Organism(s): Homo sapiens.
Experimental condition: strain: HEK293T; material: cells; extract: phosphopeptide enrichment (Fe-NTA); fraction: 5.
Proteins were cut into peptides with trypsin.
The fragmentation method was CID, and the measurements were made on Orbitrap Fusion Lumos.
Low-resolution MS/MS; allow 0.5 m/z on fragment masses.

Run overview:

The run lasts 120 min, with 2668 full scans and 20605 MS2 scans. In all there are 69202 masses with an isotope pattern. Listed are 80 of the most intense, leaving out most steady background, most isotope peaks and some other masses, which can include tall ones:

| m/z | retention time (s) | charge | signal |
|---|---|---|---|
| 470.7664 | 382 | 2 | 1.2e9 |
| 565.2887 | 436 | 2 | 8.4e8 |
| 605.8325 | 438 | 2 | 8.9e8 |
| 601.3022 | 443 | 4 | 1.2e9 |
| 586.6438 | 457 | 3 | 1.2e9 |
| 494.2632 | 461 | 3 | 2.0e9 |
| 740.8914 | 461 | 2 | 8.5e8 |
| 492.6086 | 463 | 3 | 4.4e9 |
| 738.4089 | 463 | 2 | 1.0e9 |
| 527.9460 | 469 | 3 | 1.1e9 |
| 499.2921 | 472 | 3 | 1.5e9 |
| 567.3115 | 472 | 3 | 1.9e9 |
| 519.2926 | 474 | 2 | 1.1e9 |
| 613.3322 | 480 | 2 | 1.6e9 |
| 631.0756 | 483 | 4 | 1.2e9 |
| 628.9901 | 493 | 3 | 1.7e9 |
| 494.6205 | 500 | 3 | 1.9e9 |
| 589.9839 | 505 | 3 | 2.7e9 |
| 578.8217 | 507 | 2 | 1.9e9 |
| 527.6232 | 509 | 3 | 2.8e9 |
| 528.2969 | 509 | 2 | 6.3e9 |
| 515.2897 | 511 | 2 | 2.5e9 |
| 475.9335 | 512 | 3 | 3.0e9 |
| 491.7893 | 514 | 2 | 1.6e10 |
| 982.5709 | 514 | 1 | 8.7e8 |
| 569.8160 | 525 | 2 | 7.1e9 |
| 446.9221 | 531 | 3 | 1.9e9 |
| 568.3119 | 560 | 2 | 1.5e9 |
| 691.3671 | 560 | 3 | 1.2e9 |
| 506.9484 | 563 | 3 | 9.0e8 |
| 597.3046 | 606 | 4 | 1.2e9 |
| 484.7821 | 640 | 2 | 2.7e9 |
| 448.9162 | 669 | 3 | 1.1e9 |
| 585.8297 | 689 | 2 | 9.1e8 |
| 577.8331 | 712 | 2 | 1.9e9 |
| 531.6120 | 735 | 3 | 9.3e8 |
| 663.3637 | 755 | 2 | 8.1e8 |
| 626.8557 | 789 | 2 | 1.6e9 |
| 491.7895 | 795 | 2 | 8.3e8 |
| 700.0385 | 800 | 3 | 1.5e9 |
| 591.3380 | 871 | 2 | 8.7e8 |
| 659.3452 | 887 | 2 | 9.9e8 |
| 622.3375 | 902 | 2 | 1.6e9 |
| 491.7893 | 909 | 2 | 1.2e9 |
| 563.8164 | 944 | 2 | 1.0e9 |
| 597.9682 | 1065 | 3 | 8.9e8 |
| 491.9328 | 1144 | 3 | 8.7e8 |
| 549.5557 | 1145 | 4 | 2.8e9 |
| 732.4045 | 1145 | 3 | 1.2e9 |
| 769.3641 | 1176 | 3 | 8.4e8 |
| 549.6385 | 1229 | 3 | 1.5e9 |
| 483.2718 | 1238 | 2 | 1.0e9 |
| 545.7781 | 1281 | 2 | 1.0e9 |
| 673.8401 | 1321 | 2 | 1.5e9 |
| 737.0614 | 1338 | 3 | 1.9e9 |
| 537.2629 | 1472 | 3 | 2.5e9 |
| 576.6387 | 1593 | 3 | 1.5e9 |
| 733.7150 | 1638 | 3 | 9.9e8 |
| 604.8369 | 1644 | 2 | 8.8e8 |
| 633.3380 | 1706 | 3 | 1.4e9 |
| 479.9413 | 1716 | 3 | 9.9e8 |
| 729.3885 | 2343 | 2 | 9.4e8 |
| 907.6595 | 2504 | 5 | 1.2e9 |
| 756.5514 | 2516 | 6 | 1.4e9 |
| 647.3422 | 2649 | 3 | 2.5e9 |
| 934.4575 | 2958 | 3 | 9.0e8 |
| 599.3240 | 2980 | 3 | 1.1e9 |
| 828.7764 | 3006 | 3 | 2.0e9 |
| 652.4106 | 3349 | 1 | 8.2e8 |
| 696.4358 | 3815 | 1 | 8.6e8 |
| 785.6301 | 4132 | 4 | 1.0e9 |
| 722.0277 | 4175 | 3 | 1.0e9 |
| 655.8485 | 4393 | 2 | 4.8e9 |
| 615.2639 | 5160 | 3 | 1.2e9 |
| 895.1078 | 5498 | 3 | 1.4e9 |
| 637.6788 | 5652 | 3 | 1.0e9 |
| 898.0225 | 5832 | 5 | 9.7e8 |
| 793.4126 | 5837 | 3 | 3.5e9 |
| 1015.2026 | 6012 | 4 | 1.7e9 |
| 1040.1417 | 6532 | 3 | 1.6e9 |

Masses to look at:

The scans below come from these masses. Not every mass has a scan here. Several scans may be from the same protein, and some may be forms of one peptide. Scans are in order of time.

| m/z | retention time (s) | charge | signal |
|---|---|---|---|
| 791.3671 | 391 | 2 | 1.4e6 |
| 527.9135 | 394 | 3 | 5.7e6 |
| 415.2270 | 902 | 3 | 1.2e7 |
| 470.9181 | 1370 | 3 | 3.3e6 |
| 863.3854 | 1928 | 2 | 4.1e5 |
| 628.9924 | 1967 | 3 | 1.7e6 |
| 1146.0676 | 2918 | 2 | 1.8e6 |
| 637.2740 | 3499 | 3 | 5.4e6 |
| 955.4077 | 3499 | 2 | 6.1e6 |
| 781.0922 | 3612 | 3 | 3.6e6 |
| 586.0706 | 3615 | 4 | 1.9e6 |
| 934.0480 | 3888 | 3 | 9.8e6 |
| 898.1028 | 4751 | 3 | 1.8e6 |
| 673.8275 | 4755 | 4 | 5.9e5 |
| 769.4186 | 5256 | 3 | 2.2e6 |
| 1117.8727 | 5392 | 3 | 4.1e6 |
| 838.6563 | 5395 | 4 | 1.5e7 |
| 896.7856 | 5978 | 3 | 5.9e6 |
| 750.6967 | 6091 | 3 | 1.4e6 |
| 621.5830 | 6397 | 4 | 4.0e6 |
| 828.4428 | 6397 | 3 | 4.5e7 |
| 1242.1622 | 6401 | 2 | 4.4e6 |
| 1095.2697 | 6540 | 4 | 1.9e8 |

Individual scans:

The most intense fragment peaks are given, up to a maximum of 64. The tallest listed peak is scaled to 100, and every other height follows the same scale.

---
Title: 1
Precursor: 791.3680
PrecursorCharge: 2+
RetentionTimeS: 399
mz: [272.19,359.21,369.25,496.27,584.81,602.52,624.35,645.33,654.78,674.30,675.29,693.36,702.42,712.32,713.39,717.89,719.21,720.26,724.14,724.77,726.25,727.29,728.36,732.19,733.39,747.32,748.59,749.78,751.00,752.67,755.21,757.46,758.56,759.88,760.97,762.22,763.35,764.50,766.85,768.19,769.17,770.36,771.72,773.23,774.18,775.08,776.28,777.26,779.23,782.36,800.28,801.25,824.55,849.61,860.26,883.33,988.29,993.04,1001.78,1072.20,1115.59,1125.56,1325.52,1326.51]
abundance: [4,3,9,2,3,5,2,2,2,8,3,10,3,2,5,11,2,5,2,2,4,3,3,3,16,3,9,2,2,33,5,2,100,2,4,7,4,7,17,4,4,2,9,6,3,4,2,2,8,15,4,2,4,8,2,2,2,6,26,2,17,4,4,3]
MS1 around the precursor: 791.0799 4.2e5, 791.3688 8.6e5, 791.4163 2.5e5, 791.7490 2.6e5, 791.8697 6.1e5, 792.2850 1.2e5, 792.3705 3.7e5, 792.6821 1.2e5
Assignments:
* 272.19 = y2 +PR
* 369.25 = y3 +P
* 359.21 = b1 +[TMT6plex]-E
* 496.27 = b2 +H
* 624.35 = b3 +Q
* 883.33 = b6 +TSA
* 1125.56 = y10-H3PO4
* 1115.59 = b8-H3PO4
* 782.36 = prec-H2O^2
Rank 1: [TMT6plex]-EHQTSAYS[Phospho]PPR (prob. 90%)
Source protein: Abscission/NoCut checkpoint regulator (ZFYVE19, Q96K21)

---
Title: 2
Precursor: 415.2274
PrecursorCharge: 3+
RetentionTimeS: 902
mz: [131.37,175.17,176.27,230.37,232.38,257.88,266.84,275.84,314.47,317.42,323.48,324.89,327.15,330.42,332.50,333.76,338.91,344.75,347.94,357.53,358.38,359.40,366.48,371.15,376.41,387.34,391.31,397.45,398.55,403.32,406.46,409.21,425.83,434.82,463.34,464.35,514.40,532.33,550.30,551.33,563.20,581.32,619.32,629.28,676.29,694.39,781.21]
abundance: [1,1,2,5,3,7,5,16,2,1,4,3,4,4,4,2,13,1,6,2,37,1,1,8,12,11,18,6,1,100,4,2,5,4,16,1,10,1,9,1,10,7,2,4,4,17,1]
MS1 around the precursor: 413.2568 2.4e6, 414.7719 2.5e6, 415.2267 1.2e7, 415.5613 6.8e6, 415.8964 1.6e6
Assignments:
* 376.41 = y1 +K[TMT6plex]
* 463.34 = y2 +S
* 232.38 = y2^2
* 550.30 = y3 +S
* 275.84 = y3^2
* 332.50 = y4^2 +L
* 581.32 = b3 +[TMT6plex]-S[Phospho]PS
* 694.39 = b4 +L
* 347.94 = b4^2
* 391.31 = b5^2 +S
* 434.82 = b6^2 +S
* 358.38 = y1-H2O
* 563.20 = b3-H2O
* 676.29 = b4-H2O
* 338.91 = b4-H2O^2
* 425.83 = b6-H2O^2
* 359.40 = y1-H2O 13C
* 464.35 = y2 13C
* 551.33 = y3 13C
Rank 1: [TMT6plex]-S[Phospho]PSLSSK[TMT6plex] (prob. 80%); [TMT6plex]-SPS[Phospho]LSSK[TMT6plex] (prob. 15%)
Positional isomers that this scan does not fully resolve.
Source protein: Serine/arginine repetitive matrix protein 1 (SRRM1, Q8IYB3) (or a close relative)

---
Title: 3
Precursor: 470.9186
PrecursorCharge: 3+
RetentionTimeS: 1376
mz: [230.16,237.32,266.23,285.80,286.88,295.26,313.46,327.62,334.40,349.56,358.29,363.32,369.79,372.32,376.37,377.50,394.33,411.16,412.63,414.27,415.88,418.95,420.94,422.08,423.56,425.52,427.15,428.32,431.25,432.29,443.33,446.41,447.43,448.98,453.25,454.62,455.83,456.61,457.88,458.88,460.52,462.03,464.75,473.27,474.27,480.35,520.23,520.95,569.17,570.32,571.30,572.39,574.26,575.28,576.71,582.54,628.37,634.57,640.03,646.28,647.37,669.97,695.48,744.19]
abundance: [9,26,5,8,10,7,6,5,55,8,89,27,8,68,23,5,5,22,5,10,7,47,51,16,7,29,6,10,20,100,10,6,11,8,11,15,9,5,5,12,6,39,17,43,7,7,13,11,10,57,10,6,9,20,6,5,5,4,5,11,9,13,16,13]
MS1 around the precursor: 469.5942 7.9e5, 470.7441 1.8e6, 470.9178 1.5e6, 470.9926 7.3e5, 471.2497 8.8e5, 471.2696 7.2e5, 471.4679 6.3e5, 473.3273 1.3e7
Assignments:
* 376.37 = y1 +K[TMT6plex]
* 473.27 = y2 +P
* 237.32 = y2^2
* 570.32 = y3 +P
* 334.40 = y4^2 +P
* 744.19 = b4
* 358.29 = y1-H2O
* 646.28 = b4-H3PO4
* 372.32 = b5-H3PO4^2 or b4^2
* 420.94 = b6-H3PO4^2 or b5^2
* 377.50 = y1 13C
* 474.27 = y2 13C
* 571.30 = y3 13C
Rank 1: [TMT6plex]-YS[Phospho]PSPPPK[TMT6plex] (prob. 75%); [TMT6plex]-YSPS[Phospho]PPPK[TMT6plex] (prob. 25%)
Positional isomers that this scan does not fully resolve.
Source protein: Serine/arginine repetitive matrix protein 1 (SRRM1, Q8IYB3)

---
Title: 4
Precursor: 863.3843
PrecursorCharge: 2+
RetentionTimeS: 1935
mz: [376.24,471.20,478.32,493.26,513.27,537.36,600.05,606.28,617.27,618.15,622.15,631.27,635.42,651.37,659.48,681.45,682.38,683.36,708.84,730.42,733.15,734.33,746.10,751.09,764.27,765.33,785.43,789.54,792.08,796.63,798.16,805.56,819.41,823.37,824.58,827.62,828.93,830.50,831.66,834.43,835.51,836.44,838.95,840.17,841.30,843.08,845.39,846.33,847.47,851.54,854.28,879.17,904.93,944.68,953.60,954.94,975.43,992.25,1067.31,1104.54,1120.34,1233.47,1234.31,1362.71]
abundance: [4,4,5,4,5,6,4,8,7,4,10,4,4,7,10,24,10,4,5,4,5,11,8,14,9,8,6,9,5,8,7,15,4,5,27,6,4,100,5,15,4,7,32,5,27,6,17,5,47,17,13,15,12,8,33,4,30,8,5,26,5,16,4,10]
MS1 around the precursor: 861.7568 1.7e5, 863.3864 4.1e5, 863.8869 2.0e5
Assignments:
* 493.26 = y4
* 622.15 = y5 +E
* 751.09 = y6 +E
* 879.17 = y7 +Q
* 992.25 = y8 +I
* 1120.34 = y9 +Q
* 478.32 = b2 +[TMT6plex]-TF
* 606.28 = b3 +Q
* 734.33 = b4 +Q
* 847.47 = b5 +I
* 975.43 = b6 +Q
* 1104.54 = b7 +E
* 1233.47 = b8 +E
* 1362.71 = b9 +E
* 733.15 = y6-H2O
* 830.50 = b5-NH3
* 819.41 = a5
* 854.28 = prec-H2O^2
* 831.66 = b5-NH3 13C
* 1234.31 = b8 13C
Rank 1: [TMT6plex]-TFQQIQEEEDDD (prob. 99%)
Source protein: Regulation of nuclear pre-mRNA domain-containing protein 1B (RPRD1B, Q9NQG5)

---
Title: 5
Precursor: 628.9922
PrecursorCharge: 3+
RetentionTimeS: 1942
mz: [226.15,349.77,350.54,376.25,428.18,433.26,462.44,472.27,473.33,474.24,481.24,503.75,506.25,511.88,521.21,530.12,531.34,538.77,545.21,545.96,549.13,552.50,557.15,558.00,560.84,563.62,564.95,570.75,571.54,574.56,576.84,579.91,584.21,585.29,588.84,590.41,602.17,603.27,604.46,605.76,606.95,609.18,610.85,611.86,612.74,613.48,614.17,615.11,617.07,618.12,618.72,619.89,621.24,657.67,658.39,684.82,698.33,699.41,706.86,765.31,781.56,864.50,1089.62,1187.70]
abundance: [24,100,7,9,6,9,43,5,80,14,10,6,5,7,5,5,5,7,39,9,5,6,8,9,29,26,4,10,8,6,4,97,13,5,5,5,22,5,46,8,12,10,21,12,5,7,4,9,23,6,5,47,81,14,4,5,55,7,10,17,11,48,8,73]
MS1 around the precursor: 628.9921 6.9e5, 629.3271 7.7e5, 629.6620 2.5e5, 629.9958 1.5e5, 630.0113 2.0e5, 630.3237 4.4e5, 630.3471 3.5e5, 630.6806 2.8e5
Assignments:
* 376.25 = y1 +K[TMT6plex]
* 473.33 = y2 +P
* 698.33 = y4 +PQ
* 349.77 = y4^2
* 462.44 = y6^2 +PQ
* 781.56 = b5
* 1187.70 = b8 +T[Phospho]PQ
* 864.50 = b6-H3PO4
* 481.24 = b7-H3PO4^2
* 1089.62 = b8-H3PO4
* 545.21 = b8-H3PO4^2
* 590.41 = a4
* 706.86 = b10^2 or b11-H3PO4^2
* 474.24 = y2 13C
* 699.41 = y4 13C
Rank 1: [TMT6plex]-AYGPYT[Phospho]PQPQPK[TMT6plex] (prob. 95%)
Source protein: Forkhead box protein C1 (FOXC1, Q12948)

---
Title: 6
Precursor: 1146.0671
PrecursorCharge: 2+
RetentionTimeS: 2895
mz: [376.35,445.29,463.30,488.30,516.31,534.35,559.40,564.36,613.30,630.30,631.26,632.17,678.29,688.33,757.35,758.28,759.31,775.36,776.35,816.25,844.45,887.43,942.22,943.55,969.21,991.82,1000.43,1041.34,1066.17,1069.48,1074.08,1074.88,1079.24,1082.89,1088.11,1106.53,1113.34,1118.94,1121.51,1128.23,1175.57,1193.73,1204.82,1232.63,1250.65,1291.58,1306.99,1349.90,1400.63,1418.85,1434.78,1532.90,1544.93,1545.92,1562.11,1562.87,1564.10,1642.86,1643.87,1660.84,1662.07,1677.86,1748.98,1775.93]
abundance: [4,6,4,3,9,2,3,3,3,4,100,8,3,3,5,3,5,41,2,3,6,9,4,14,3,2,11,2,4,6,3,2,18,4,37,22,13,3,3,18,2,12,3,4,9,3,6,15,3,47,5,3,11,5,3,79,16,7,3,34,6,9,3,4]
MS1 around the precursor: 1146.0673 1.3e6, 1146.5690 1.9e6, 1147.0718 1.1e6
Assignments:
* 376.35 = y1 +K[TMT6plex]
* 463.30 = y2 +S
* 564.36 = y3 +T
* 678.29 = y4 +N
* 775.36 = y5 +P
* 1291.58 = y9
* 1532.90 = y12 +GAL
* 1660.84 = y14 +GA
* 1775.93 = y15 +N[Deamidated]
* 516.31 = b3 +[TMT6plex]-SQA
* 631.26 = b4 +N[Deamidated]
* 688.33 = b5 +G
* 759.31 = b6 +A
* 887.43 = b8 +GA
* 1000.43 = b9 +L
* 1250.65 = b11 +SY
* 1349.90 = b12 +V
* 844.45 = y6-H3PO4
* 943.55 = y7-H3PO4
* 1106.53 = y8-H3PO4
* 1193.73 = y9-H3PO4
* 1434.78 = y12-H3PO4
* 1562.87 = y14-H3PO4
* 1642.86 = y14-H2O
* 1677.86 = y15-H3PO4
* 1748.98 = y16-H3PO4
* 613.30 = b4-H2O
* 1069.48 = b10-H2O
* 1232.63 = b11-H2O
* 1418.85 = b13-H3PO4
* 488.30 = a3
* 632.17 = b4 13C
* 776.35 = y5 13C
Rank 1: [TMT6plex]-SQAN[Deamidated]GAGALSYVS[Phospho]PNTSK[TMT6plex] (prob. 90%)
Source protein: Poly(A)-specific ribonuclease PARN (PARN, O95453)

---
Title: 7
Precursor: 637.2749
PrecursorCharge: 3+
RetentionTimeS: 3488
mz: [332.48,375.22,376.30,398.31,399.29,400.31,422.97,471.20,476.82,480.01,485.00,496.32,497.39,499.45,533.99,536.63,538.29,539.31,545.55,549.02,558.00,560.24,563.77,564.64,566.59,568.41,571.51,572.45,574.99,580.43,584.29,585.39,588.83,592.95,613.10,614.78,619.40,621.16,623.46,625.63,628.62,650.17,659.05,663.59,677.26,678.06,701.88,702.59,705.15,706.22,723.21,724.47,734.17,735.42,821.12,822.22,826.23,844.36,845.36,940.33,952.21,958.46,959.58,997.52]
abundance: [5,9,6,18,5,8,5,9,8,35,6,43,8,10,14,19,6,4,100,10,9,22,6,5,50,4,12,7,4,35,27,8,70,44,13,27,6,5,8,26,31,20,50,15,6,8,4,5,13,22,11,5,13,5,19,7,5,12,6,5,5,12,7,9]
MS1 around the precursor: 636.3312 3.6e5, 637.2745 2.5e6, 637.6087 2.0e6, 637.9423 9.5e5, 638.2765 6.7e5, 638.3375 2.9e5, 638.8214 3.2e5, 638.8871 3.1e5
Assignments:
* 496.32 = y4
* 734.17 = y6 +S[Phospho]A
* 821.12 = y7 +S
* 952.21 = y8 +M
* 476.82 = y8^2
* 533.99 = y9^2 +N
* 400.31 = b2 +[TMT6plex]-GL
* 584.29 = b4 +PS
* 844.36 = b6 +PY
* 958.46 = b7 +N
* 480.01 = b7^2
* 545.55 = b8^2 +M
* 588.83 = b9^2 +S
* 398.31 = y4-H3PO4
* 723.21 = y7-H3PO4
* 623.46 = b10-H3PO4^2
* 659.05 = b11-H3PO4^2
* 399.29 = y4-H3PO4 13C
* 585.39 = b4 13C
* 822.22 = y7 13C
* 845.36 = b6 13C
* 959.58 = b7 13C
Rank 1: [TMT6plex]-GLPSPYNMSS[Phospho]APGS[Phospho]R (prob. 90%); [TMT6plex]-GLPSPYNMS[Phospho]SAPGS[Phospho]R (prob. 10%)
Positional isomers that this scan does not fully resolve.
Source protein: Desmoplakin (DSP, P15924)

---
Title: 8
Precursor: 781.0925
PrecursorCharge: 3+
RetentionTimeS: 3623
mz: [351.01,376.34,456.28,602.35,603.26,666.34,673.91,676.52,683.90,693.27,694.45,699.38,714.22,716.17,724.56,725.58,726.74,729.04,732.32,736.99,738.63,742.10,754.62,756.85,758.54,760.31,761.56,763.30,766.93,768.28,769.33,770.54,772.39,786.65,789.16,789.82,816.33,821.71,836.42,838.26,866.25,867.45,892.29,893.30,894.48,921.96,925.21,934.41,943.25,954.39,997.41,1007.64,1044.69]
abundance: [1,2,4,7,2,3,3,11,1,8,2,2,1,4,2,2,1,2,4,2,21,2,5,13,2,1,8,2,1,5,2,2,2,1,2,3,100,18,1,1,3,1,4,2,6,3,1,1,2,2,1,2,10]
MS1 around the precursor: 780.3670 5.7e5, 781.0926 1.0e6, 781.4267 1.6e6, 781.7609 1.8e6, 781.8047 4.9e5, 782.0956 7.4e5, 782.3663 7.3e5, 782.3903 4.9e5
Assignments:
* 376.34 = y1 +K[TMT6plex]
* 602.35 = y3 +PE
* 866.25 = y5 +PS[Phospho]
* 725.58 = y8^2 +PK[TMT6plex]E
* 456.28 = b2 +[TMT6plex]-PE
* 666.34 = b4 +PI
* 763.30 = b5 +P
* 892.29 = b6 +E
* 673.91 = b8^2 +PK[TMT6plex]
* 738.63 = b9^2 +E
* 768.28 = y5-H3PO4
* 676.52 = y8-H3PO4^2
* 894.48 = y12-H3PO4^2
* 821.71 = b11-H3PO4^2
* 603.26 = y3 13C
* 867.45 = y5 13C
* 893.30 = b6 13C
Rank 1: [TMT6plex]-PEPIPEPK[TMT6plex]EPS[Phospho]PEK[TMT6plex] (prob. 99%)
Source protein: Serine/arginine repetitive matrix protein 1 (SRRM1, Q8IYB3)

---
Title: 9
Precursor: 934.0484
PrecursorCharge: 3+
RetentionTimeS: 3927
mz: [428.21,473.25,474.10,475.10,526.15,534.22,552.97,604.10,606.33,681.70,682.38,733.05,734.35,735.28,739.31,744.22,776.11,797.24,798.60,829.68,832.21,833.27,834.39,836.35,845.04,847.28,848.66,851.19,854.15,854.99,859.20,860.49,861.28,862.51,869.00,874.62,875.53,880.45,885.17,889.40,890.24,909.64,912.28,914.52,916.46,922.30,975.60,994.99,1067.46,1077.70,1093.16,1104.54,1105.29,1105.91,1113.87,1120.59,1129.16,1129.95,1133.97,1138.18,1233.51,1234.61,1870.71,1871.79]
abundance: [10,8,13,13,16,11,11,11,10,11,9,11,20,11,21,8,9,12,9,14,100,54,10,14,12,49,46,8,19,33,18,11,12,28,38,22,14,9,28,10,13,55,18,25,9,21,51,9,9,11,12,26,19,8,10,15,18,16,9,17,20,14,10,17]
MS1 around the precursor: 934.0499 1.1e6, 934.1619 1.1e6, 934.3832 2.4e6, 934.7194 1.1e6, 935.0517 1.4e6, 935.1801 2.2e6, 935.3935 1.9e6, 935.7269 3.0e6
Relative to scan 4, this peptide measures about 1074.37 Da heavier. Shared peaks include scan 4's b3, b4, b7 and b8.
Assignments:
* 526.15 = y4
* 776.11 = y6 +SY
* 833.27 = y7 +G
* 606.33 = b3 +[TMT6plex]-TFQ
* 734.35 = b4 +Q
* 1104.54 = b7 +IQE
* 1233.51 = b8 +E
* 739.31 = b10^2 +ED
* 1870.71 = b13 +DDY
* 1138.18 = b17^2
* 428.21 = y4-H3PO4
* 832.21 = y8-H3PO4
* 912.28 = y8-H2O
* 1129.16 = b17-H2O^2
* 847.28 = b5 or b19^3
* 975.60 = b6 or b14-H2O^2
* 834.39 = y7 13C
* 1234.61 = b8 13C
Rank 1: [TMT6plex]-TFQQIQEEEDDDYPGSYS[Phospho]PQD (prob. 98%)
Source protein: Regulation of nuclear pre-mRNA domain-containing protein 1B (RPRD1B, Q9NQG5)

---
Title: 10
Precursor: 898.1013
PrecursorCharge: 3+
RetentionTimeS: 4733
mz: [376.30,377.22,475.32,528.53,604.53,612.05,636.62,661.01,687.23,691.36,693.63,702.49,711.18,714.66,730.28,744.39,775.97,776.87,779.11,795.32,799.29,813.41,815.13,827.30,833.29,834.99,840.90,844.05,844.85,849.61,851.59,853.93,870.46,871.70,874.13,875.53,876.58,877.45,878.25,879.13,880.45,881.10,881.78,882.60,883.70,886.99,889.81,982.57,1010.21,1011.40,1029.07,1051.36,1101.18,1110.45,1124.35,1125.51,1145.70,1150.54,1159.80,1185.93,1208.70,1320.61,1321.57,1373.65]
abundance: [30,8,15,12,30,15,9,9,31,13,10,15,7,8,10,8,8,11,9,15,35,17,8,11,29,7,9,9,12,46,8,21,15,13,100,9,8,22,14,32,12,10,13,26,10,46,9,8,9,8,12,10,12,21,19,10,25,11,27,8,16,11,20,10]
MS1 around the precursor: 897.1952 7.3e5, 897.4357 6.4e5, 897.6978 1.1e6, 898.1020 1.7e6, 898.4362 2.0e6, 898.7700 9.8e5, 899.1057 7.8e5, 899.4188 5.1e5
Assignments:
* 376.30 = y1 +K[TMT6plex]
* 475.32 = y2 +V
* 604.53 = y3 +E
* 691.36 = y4 +S
* 1124.35 = y8
* 687.23 = y10^2 +TF
* 779.11 = y12^2 +AL
* 730.28 = b5
* 1320.61 = b10
* 661.01 = b10^2
* 711.18 = b11^2 +T
* 877.45 = y6-H2O
* 813.41 = b6-H3PO4
* 612.05 = b10-H3PO4^2
* 775.97 = b12-H2O^2
* 879.13 = b15-H3PO4^2
* 702.49 = b11-H2O^2 or a5
* 377.22 = y1 13C
* 1125.51 = y8 13C
Rank 1: [TMT6plex]-DLGSQT[Phospho]PQALTFNDGM[Oxidation]SEVK[TMT6plex] (prob. 85%); [TMT6plex]-DLGS[Phospho]QTPQALTFNDGM[Oxidation]SEVK[TMT6plex] (prob. 10%)
Positional isomers that this scan does not fully resolve.
Source protein: Zinc finger and BTB domain-containing protein 14 (ZBTB14, O43829)

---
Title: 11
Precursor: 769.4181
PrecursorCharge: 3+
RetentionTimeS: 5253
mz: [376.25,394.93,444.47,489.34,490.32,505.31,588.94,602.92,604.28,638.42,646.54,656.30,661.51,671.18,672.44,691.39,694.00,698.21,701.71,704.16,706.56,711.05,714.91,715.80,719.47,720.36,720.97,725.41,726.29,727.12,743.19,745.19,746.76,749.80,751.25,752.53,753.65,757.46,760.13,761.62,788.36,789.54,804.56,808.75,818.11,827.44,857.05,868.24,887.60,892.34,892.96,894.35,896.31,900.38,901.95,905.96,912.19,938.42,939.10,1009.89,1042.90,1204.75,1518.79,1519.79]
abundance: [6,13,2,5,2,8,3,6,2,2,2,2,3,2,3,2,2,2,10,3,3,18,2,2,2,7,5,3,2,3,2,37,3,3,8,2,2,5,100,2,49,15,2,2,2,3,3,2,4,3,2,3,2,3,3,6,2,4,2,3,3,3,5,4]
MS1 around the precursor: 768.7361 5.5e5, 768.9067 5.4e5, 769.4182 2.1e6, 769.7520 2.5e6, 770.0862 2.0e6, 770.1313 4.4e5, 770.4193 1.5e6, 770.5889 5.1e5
Assignments:
* 376.25 = y1 +K[TMT6plex]
* 505.31 = y2 +E
* 788.36 = y5 +PSV
* 394.93 = y5^2
* 887.60 = y6 +V
* 804.56 = y12^2
* 827.44 = b5
* 1204.75 = b8 +S[Phospho]PI
* 602.92 = b8^2
* 1518.79 = b11 +SQV
* 760.13 = b11^2
* 661.51 = b10-H3PO4^2
* 711.05 = b11-H3PO4^2
* 701.71 = b10-H2O^2 or b10-NH3^2
* 789.54 = y5 13C
* 1519.79 = b11 13C
Rank 1: [TMT6plex]-NEIIQS[Phospho]PISQVPSVEK[TMT6plex] (prob. 98%)
Source protein: Zinc finger FYVE domain-containing protein 16 (ZFYVE16, Q7Z3T8)

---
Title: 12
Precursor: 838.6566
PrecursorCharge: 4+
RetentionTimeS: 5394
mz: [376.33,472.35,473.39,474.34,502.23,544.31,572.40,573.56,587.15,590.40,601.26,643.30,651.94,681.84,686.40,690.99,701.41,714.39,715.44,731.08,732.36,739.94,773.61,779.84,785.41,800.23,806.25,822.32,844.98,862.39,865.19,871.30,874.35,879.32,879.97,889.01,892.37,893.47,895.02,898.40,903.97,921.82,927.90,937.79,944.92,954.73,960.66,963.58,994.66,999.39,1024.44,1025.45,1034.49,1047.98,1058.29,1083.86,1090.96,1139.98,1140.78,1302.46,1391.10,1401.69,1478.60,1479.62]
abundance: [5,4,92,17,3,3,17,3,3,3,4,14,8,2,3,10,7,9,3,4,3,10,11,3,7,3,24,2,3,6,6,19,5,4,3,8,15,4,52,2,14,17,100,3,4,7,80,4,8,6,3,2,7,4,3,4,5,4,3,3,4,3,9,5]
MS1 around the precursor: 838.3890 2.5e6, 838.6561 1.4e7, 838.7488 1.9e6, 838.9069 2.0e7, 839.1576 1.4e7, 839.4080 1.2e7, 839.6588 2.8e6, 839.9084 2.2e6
Assignments:
* 376.33 = y1 +K[TMT6plex]
* 473.39 = y2 +P
* 572.40 = y3 +V
* 643.30 = y4 +A
* 714.39 = y5 +A
* 785.41 = y6 +A
* 889.01 = y17^2
* 732.36 = b5
* 892.37 = b6 +C[Carbamidomethyl]
* 1478.60 = b11
* 1047.98 = b17^2
* 1139.98 = b19^2 +AL
* 874.35 = b6-H2O
* 690.99 = b11-H3PO4^2
* 879.32 = b14-H3PO4^2
* 927.90 = b15-H3PO4^2
* 963.58 = b16-H3PO4^2
* 1034.49 = b18-H3PO4^2
* 1090.96 = b19-H3PO4^2
* 739.94 = y15-H2O^2 or b11^2
* 474.34 = y2 13C
* 573.56 = y3 13C
* 715.44 = y5 13C
* 893.47 = b6 13C
* 1479.62 = b11 13C
Rank 1: [TMT6plex]-TENGTC[Carbamidomethyl]PS[Phospho]PPQPLS[Phospho]PAAALGSGSAAAVPK[TMT6plex] (prob. 90%)
Source protein: Forkhead box protein C1 (FOXC1, Q12948)

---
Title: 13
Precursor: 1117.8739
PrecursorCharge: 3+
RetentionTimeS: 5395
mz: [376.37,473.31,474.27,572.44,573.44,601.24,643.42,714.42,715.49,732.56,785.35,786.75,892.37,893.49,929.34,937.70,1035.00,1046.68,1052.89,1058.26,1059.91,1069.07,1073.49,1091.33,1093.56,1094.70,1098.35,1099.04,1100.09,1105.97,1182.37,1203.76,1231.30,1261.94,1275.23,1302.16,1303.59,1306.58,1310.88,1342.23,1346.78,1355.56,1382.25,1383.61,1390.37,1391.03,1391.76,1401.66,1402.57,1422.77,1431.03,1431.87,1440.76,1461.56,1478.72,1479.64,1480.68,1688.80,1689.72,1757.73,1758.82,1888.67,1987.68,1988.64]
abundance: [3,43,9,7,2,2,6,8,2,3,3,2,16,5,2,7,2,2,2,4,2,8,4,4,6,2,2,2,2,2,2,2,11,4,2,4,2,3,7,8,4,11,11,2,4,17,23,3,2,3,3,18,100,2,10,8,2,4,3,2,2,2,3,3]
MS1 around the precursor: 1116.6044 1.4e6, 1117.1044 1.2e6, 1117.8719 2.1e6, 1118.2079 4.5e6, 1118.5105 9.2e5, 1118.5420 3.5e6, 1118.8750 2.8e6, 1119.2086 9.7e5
The same neutral mass as scan 12, in a different charge state and at about the same time. Shared peaks include scan 12's b6, b11, y1, y2, y3, y4, y5 and y6.
Assignments:
* 376.37 = y1 +K[TMT6plex]
* 473.31 = y2 +P
* 572.44 = y3 +V
* 643.42 = y4 +A
* 714.42 = y5 +A
* 785.35 = y6 +A
* 1073.49 = y10
* 937.70 = y18^2
* 1099.04 = y21^2 +PPQ
* 892.37 = b6
* 1478.72 = b11
* 1688.80 = b13 +PL
* 1355.56 = b25^2
* 1757.73 = b14-H3PO4
* 1275.23 = b23-H2O^2
* 1306.58 = b25-H3PO4^2
* 1431.03 = b27-H2O^2
* 1391.03 = b26^2 or b27-H3PO4^2
* 474.27 = y2 13C
* 573.44 = y3 13C
* 715.49 = y5 13C
* 893.49 = b6 13C
* 1479.64 = b11 13C
* 1689.72 = b13 13C
* 1758.82 = b14-H3PO4 13C
Rank 1: [TMT6plex]-TENGTC[Carbamidomethyl]PS[Phospho]PPQPLS[Phospho]PAAALGSGSAAAVPK[TMT6plex] (prob. 85%); [TMT6plex]-TENGTC[Carbamidomethyl]PS[Phospho]PPQPLSPAAALGS[Phospho]GSAAAVPK[TMT6plex] (prob. 10%)
Positional isomers that this scan does not fully resolve.
Source protein: Forkhead box protein C1 (FOXC1, Q12948)

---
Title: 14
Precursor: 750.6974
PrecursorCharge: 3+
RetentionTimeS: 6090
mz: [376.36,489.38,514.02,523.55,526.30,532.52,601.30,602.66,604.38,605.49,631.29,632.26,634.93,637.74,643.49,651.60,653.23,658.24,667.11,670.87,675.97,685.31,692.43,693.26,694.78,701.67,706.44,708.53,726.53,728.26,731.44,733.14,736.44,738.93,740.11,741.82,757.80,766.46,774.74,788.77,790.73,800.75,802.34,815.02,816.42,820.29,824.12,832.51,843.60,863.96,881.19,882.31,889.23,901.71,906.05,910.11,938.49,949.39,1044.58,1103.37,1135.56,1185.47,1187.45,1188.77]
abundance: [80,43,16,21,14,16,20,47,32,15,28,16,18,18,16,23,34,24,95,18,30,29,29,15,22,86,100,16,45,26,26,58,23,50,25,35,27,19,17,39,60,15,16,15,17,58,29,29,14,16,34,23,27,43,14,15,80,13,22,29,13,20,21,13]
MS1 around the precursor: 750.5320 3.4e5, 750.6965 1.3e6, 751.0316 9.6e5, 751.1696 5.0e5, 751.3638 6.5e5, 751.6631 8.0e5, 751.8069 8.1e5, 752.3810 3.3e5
Assignments:
* 376.36 = y1 +K[TMT6plex]
* 489.38 = y2 +L
* 604.38 = y3 +D
* 820.29 = y5 +TD
* 949.39 = y6 +E
* 532.52 = y7^2 +N
* 685.31 = b4
* 816.42 = b5 +M
* 1187.45 = b8 +S[Phospho]GF
* 651.60 = b9^2 +N
* 766.46 = b11^2 +ET
* 824.12 = b12^2 +D
* 881.19 = b13^2 +D
* 667.11 = b10-H3PO4^2
* 815.02 = b12-H2O^2
* 832.51 = b13-H3PO4^2
* 889.23 = b14-H3PO4^2
* 605.49 = y3 13C
Rank 1: [TMT6plex]-IDINMS[Phospho]GFNETDDLK[TMT6plex] (prob. 99%)
Source protein: Plastin-3 (PLS3, P13797)

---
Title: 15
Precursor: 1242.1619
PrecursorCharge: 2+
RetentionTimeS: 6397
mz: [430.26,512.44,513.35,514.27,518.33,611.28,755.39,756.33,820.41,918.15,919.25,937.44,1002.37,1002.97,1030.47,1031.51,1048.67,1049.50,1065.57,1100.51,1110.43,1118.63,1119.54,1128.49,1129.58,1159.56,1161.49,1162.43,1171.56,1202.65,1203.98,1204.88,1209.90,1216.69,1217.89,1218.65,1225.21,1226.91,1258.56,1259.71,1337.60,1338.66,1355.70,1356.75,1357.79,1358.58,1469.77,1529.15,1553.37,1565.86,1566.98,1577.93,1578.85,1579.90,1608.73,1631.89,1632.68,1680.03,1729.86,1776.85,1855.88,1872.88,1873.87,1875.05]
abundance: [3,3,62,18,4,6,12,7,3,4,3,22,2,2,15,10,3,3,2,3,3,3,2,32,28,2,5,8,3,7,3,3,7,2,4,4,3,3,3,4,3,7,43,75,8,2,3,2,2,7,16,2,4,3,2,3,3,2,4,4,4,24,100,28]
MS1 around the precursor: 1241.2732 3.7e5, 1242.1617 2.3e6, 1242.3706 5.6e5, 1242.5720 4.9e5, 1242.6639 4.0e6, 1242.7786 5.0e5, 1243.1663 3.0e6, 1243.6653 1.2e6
Assignments:
* 514.27 = y4
* 755.39 = y6 +IQ
* 1161.49 = y10
* 1258.56 = y11 +P
* 1355.70 = y12 +P
* 1565.86 = y14 +PI
* 1872.88 = y17 +PPL
* 937.44 = y17^2
* 430.26 = b2 +[TMT6plex]-AE
* 611.28 = b3 +T[Phospho]
* 1128.49 = b8
* 1337.60 = y12-H2O
* 1338.66 = y12-NH3
* 513.35 = b3-H3PO4
* 820.41 = b6-H3PO4
* 1030.47 = b8-H3PO4
* 1100.51 = a8
* 756.33 = y6 13C
* 1031.51 = b8-H3PO4 13C
* 1129.58 = b8 13C
Rank 1: [TMT6plex]-AET[Phospho]PPLPIPPPPPDIQPLER (prob. 90%)
Source protein: Homeobox and leucine zipper protein Homez (HOMEZ, Q8IX15)

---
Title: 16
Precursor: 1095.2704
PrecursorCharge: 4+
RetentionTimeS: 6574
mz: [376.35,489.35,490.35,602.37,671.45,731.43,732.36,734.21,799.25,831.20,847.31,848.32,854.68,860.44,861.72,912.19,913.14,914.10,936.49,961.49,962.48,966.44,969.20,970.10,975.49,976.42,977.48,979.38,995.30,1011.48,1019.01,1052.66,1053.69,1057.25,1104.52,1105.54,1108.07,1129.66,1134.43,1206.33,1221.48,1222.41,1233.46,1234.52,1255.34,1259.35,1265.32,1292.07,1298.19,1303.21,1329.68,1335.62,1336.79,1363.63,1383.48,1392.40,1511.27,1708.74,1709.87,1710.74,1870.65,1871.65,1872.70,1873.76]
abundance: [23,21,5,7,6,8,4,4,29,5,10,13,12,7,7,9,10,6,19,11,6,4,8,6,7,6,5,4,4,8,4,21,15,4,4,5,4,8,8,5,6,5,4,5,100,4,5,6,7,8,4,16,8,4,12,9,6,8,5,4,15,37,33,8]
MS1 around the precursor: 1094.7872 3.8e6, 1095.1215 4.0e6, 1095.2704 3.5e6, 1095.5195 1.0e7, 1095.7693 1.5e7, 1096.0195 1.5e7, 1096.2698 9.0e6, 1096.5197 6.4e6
Compared with scan 9, the neutral mass is about 1577.93 Da heavier. Recurring here: that scan's b4, b7, b8 and b13.
Assignments:
* 376.35 = y1 +K[TMT6plex]
* 489.35 = y2 +I
* 602.37 = y3 +L
* 731.43 = y4 +E
* 860.44 = y5 +E
* 961.49 = y6 +T
* 671.45 = y10^2
* 799.25 = y13^2 +PSA
* 969.20 = y16^2 +PQD
* 1052.66 = y17^2 +S[Phospho]
* 1134.43 = y18^2 +Y
* 1206.33 = y20^2 +GS
* 734.21 = b4
* 847.31 = b5 +I
* 975.49 = b6 +Q
* 1104.52 = b7 +E
* 1233.46 = b8 +E
* 854.68 = b12^2
* 1870.65 = b13 +Y
* 490.35 = y2 13C
* 732.36 = y4 13C
* 962.48 = y6 13C
Rank 1: [TMT6plex]-TFQQIQEEEDDDYPGSYS[Phospho]PQDPSAGPLLTEELIK[TMT6plex] (prob. 75%); [TMT6plex]-TFQQIQEEEDDDYPGS[Phospho]YSPQDPSAGPLLTEELIK[TMT6plex] (prob. 15%)
Positional isomers that this scan does not fully resolve.
Source protein: Regulation of nuclear pre-mRNA domain-containing protein 1B (RPRD1B, Q9NQG5)

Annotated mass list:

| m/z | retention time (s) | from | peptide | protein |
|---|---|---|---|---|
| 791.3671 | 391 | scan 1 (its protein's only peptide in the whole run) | [TMT6plex]-EHQTSAYS[Phospho]PPR | ZFYVE19 (rests on one peptide) |
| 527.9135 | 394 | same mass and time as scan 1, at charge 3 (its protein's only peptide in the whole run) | [TMT6plex]-EHQTSAYS[Phospho]PPR | ZFYVE19 (rests on one peptide) |
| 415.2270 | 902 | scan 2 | [TMT6plex]-S[Phospho]PSLSSK[TMT6plex] (site uncertain) | SRRM1 (or a close relative) |
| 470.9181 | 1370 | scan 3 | [TMT6plex]-YS[Phospho]PSPPPK[TMT6plex] (site uncertain) | SRRM1 |
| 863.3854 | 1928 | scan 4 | [TMT6plex]-TFQQIQEEEDDD | RPRD1B |
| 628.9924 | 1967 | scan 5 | [TMT6plex]-AYGPYT[Phospho]PQPQPK[TMT6plex] | FOXC1 |
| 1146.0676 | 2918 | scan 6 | [TMT6plex]-SQAN[Deamidated]GAGALSYVS[Phospho]PNTSK[TMT6plex] | PARN |
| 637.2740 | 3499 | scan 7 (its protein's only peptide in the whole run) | [TMT6plex]-GLPSPYNMSS[Phospho]APGS[Phospho]R (site uncertain) | DSP (rests on one peptide) |
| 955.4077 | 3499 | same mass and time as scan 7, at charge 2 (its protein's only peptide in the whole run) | [TMT6plex]-GLPSPYNMSS[Phospho]APGS[Phospho]R (site uncertain) | DSP (rests on one peptide) |
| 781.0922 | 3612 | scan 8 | [TMT6plex]-PEPIPEPK[TMT6plex]EPS[Phospho]PEK[TMT6plex] | SRRM1 |
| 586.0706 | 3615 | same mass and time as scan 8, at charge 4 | [TMT6plex]-PEPIPEPK[TMT6plex]EPS[Phospho]PEK[TMT6plex] | SRRM1 |
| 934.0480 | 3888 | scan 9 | [TMT6plex]-TFQQIQEEEDDDYPGSYS[Phospho]PQD | RPRD1B |
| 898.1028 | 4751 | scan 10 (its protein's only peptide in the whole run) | [TMT6plex]-DLGSQT[Phospho]PQALTFNDGM[Oxidation]SEVK[TMT6plex] (site uncertain) | ZBTB14 (rests on one peptide) |
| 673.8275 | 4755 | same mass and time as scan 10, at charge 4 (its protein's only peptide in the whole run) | [TMT6plex]-DLGSQT[Phospho]PQALTFNDGM[Oxidation]SEVK[TMT6plex] (site uncertain) | ZBTB14 (rests on one peptide) |
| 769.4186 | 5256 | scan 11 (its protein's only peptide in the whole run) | [TMT6plex]-NEIIQS[Phospho]PISQVPSVEK[TMT6plex] | ZFYVE16 (rests on one peptide) |
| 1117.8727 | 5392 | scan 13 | [TMT6plex]-TENGTC[Carbamidomethyl]PS[Phospho]PPQPLS[Phospho]PAAALGSGSAAAVPK[TMT6plex] (site uncertain) | FOXC1 |
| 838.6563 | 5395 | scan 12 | [TMT6plex]-TENGTC[Carbamidomethyl]PS[Phospho]PPQPLS[Phospho]PAAALGSGSAAAVPK[TMT6plex] | FOXC1 |
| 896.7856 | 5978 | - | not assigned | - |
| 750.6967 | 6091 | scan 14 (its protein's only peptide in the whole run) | [TMT6plex]-IDINMS[Phospho]GFNETDDLK[TMT6plex] | PLS3 (rests on one peptide) |
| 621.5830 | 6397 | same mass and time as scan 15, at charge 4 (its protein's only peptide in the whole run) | [TMT6plex]-AET[Phospho]PPLPIPPPPPDIQPLER | HOMEZ (rests on one peptide) |
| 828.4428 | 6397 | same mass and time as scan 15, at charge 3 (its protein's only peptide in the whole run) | [TMT6plex]-AET[Phospho]PPLPIPPPPPDIQPLER | HOMEZ (rests on one peptide) |
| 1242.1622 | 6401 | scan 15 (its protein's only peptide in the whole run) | [TMT6plex]-AET[Phospho]PPLPIPPPPPDIQPLER | HOMEZ (rests on one peptide) |
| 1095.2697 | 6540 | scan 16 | [TMT6plex]-TFQQIQEEEDDDYPGSYS[Phospho]PQDPSAGPLLTEELIK[TMT6plex] (site uncertain) | RPRD1B |

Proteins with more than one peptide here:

- Scans 2, 3 and 8: 3 peptides of Serine/arginine repetitive matrix protein 1 (SRRM1, Q8IYB3). These scans cover residues 250-263, 604-611 and 653-659 of its 904 residues. 1 of the peptides could also come from a close relative.
- Scans 4, 9 and 16: 3 peptides of Regulation of nuclear pre-mRNA domain-containing protein 1B (RPRD1B, Q9NQG5). These scans cover residues 149-182 of its 326 residues.
- Scans 5, 12 and 13: 2 peptides of Forkhead box protein C1 (FOXC1, Q12948). These scans cover residues 63-74 and 228-256 of its 553 residues.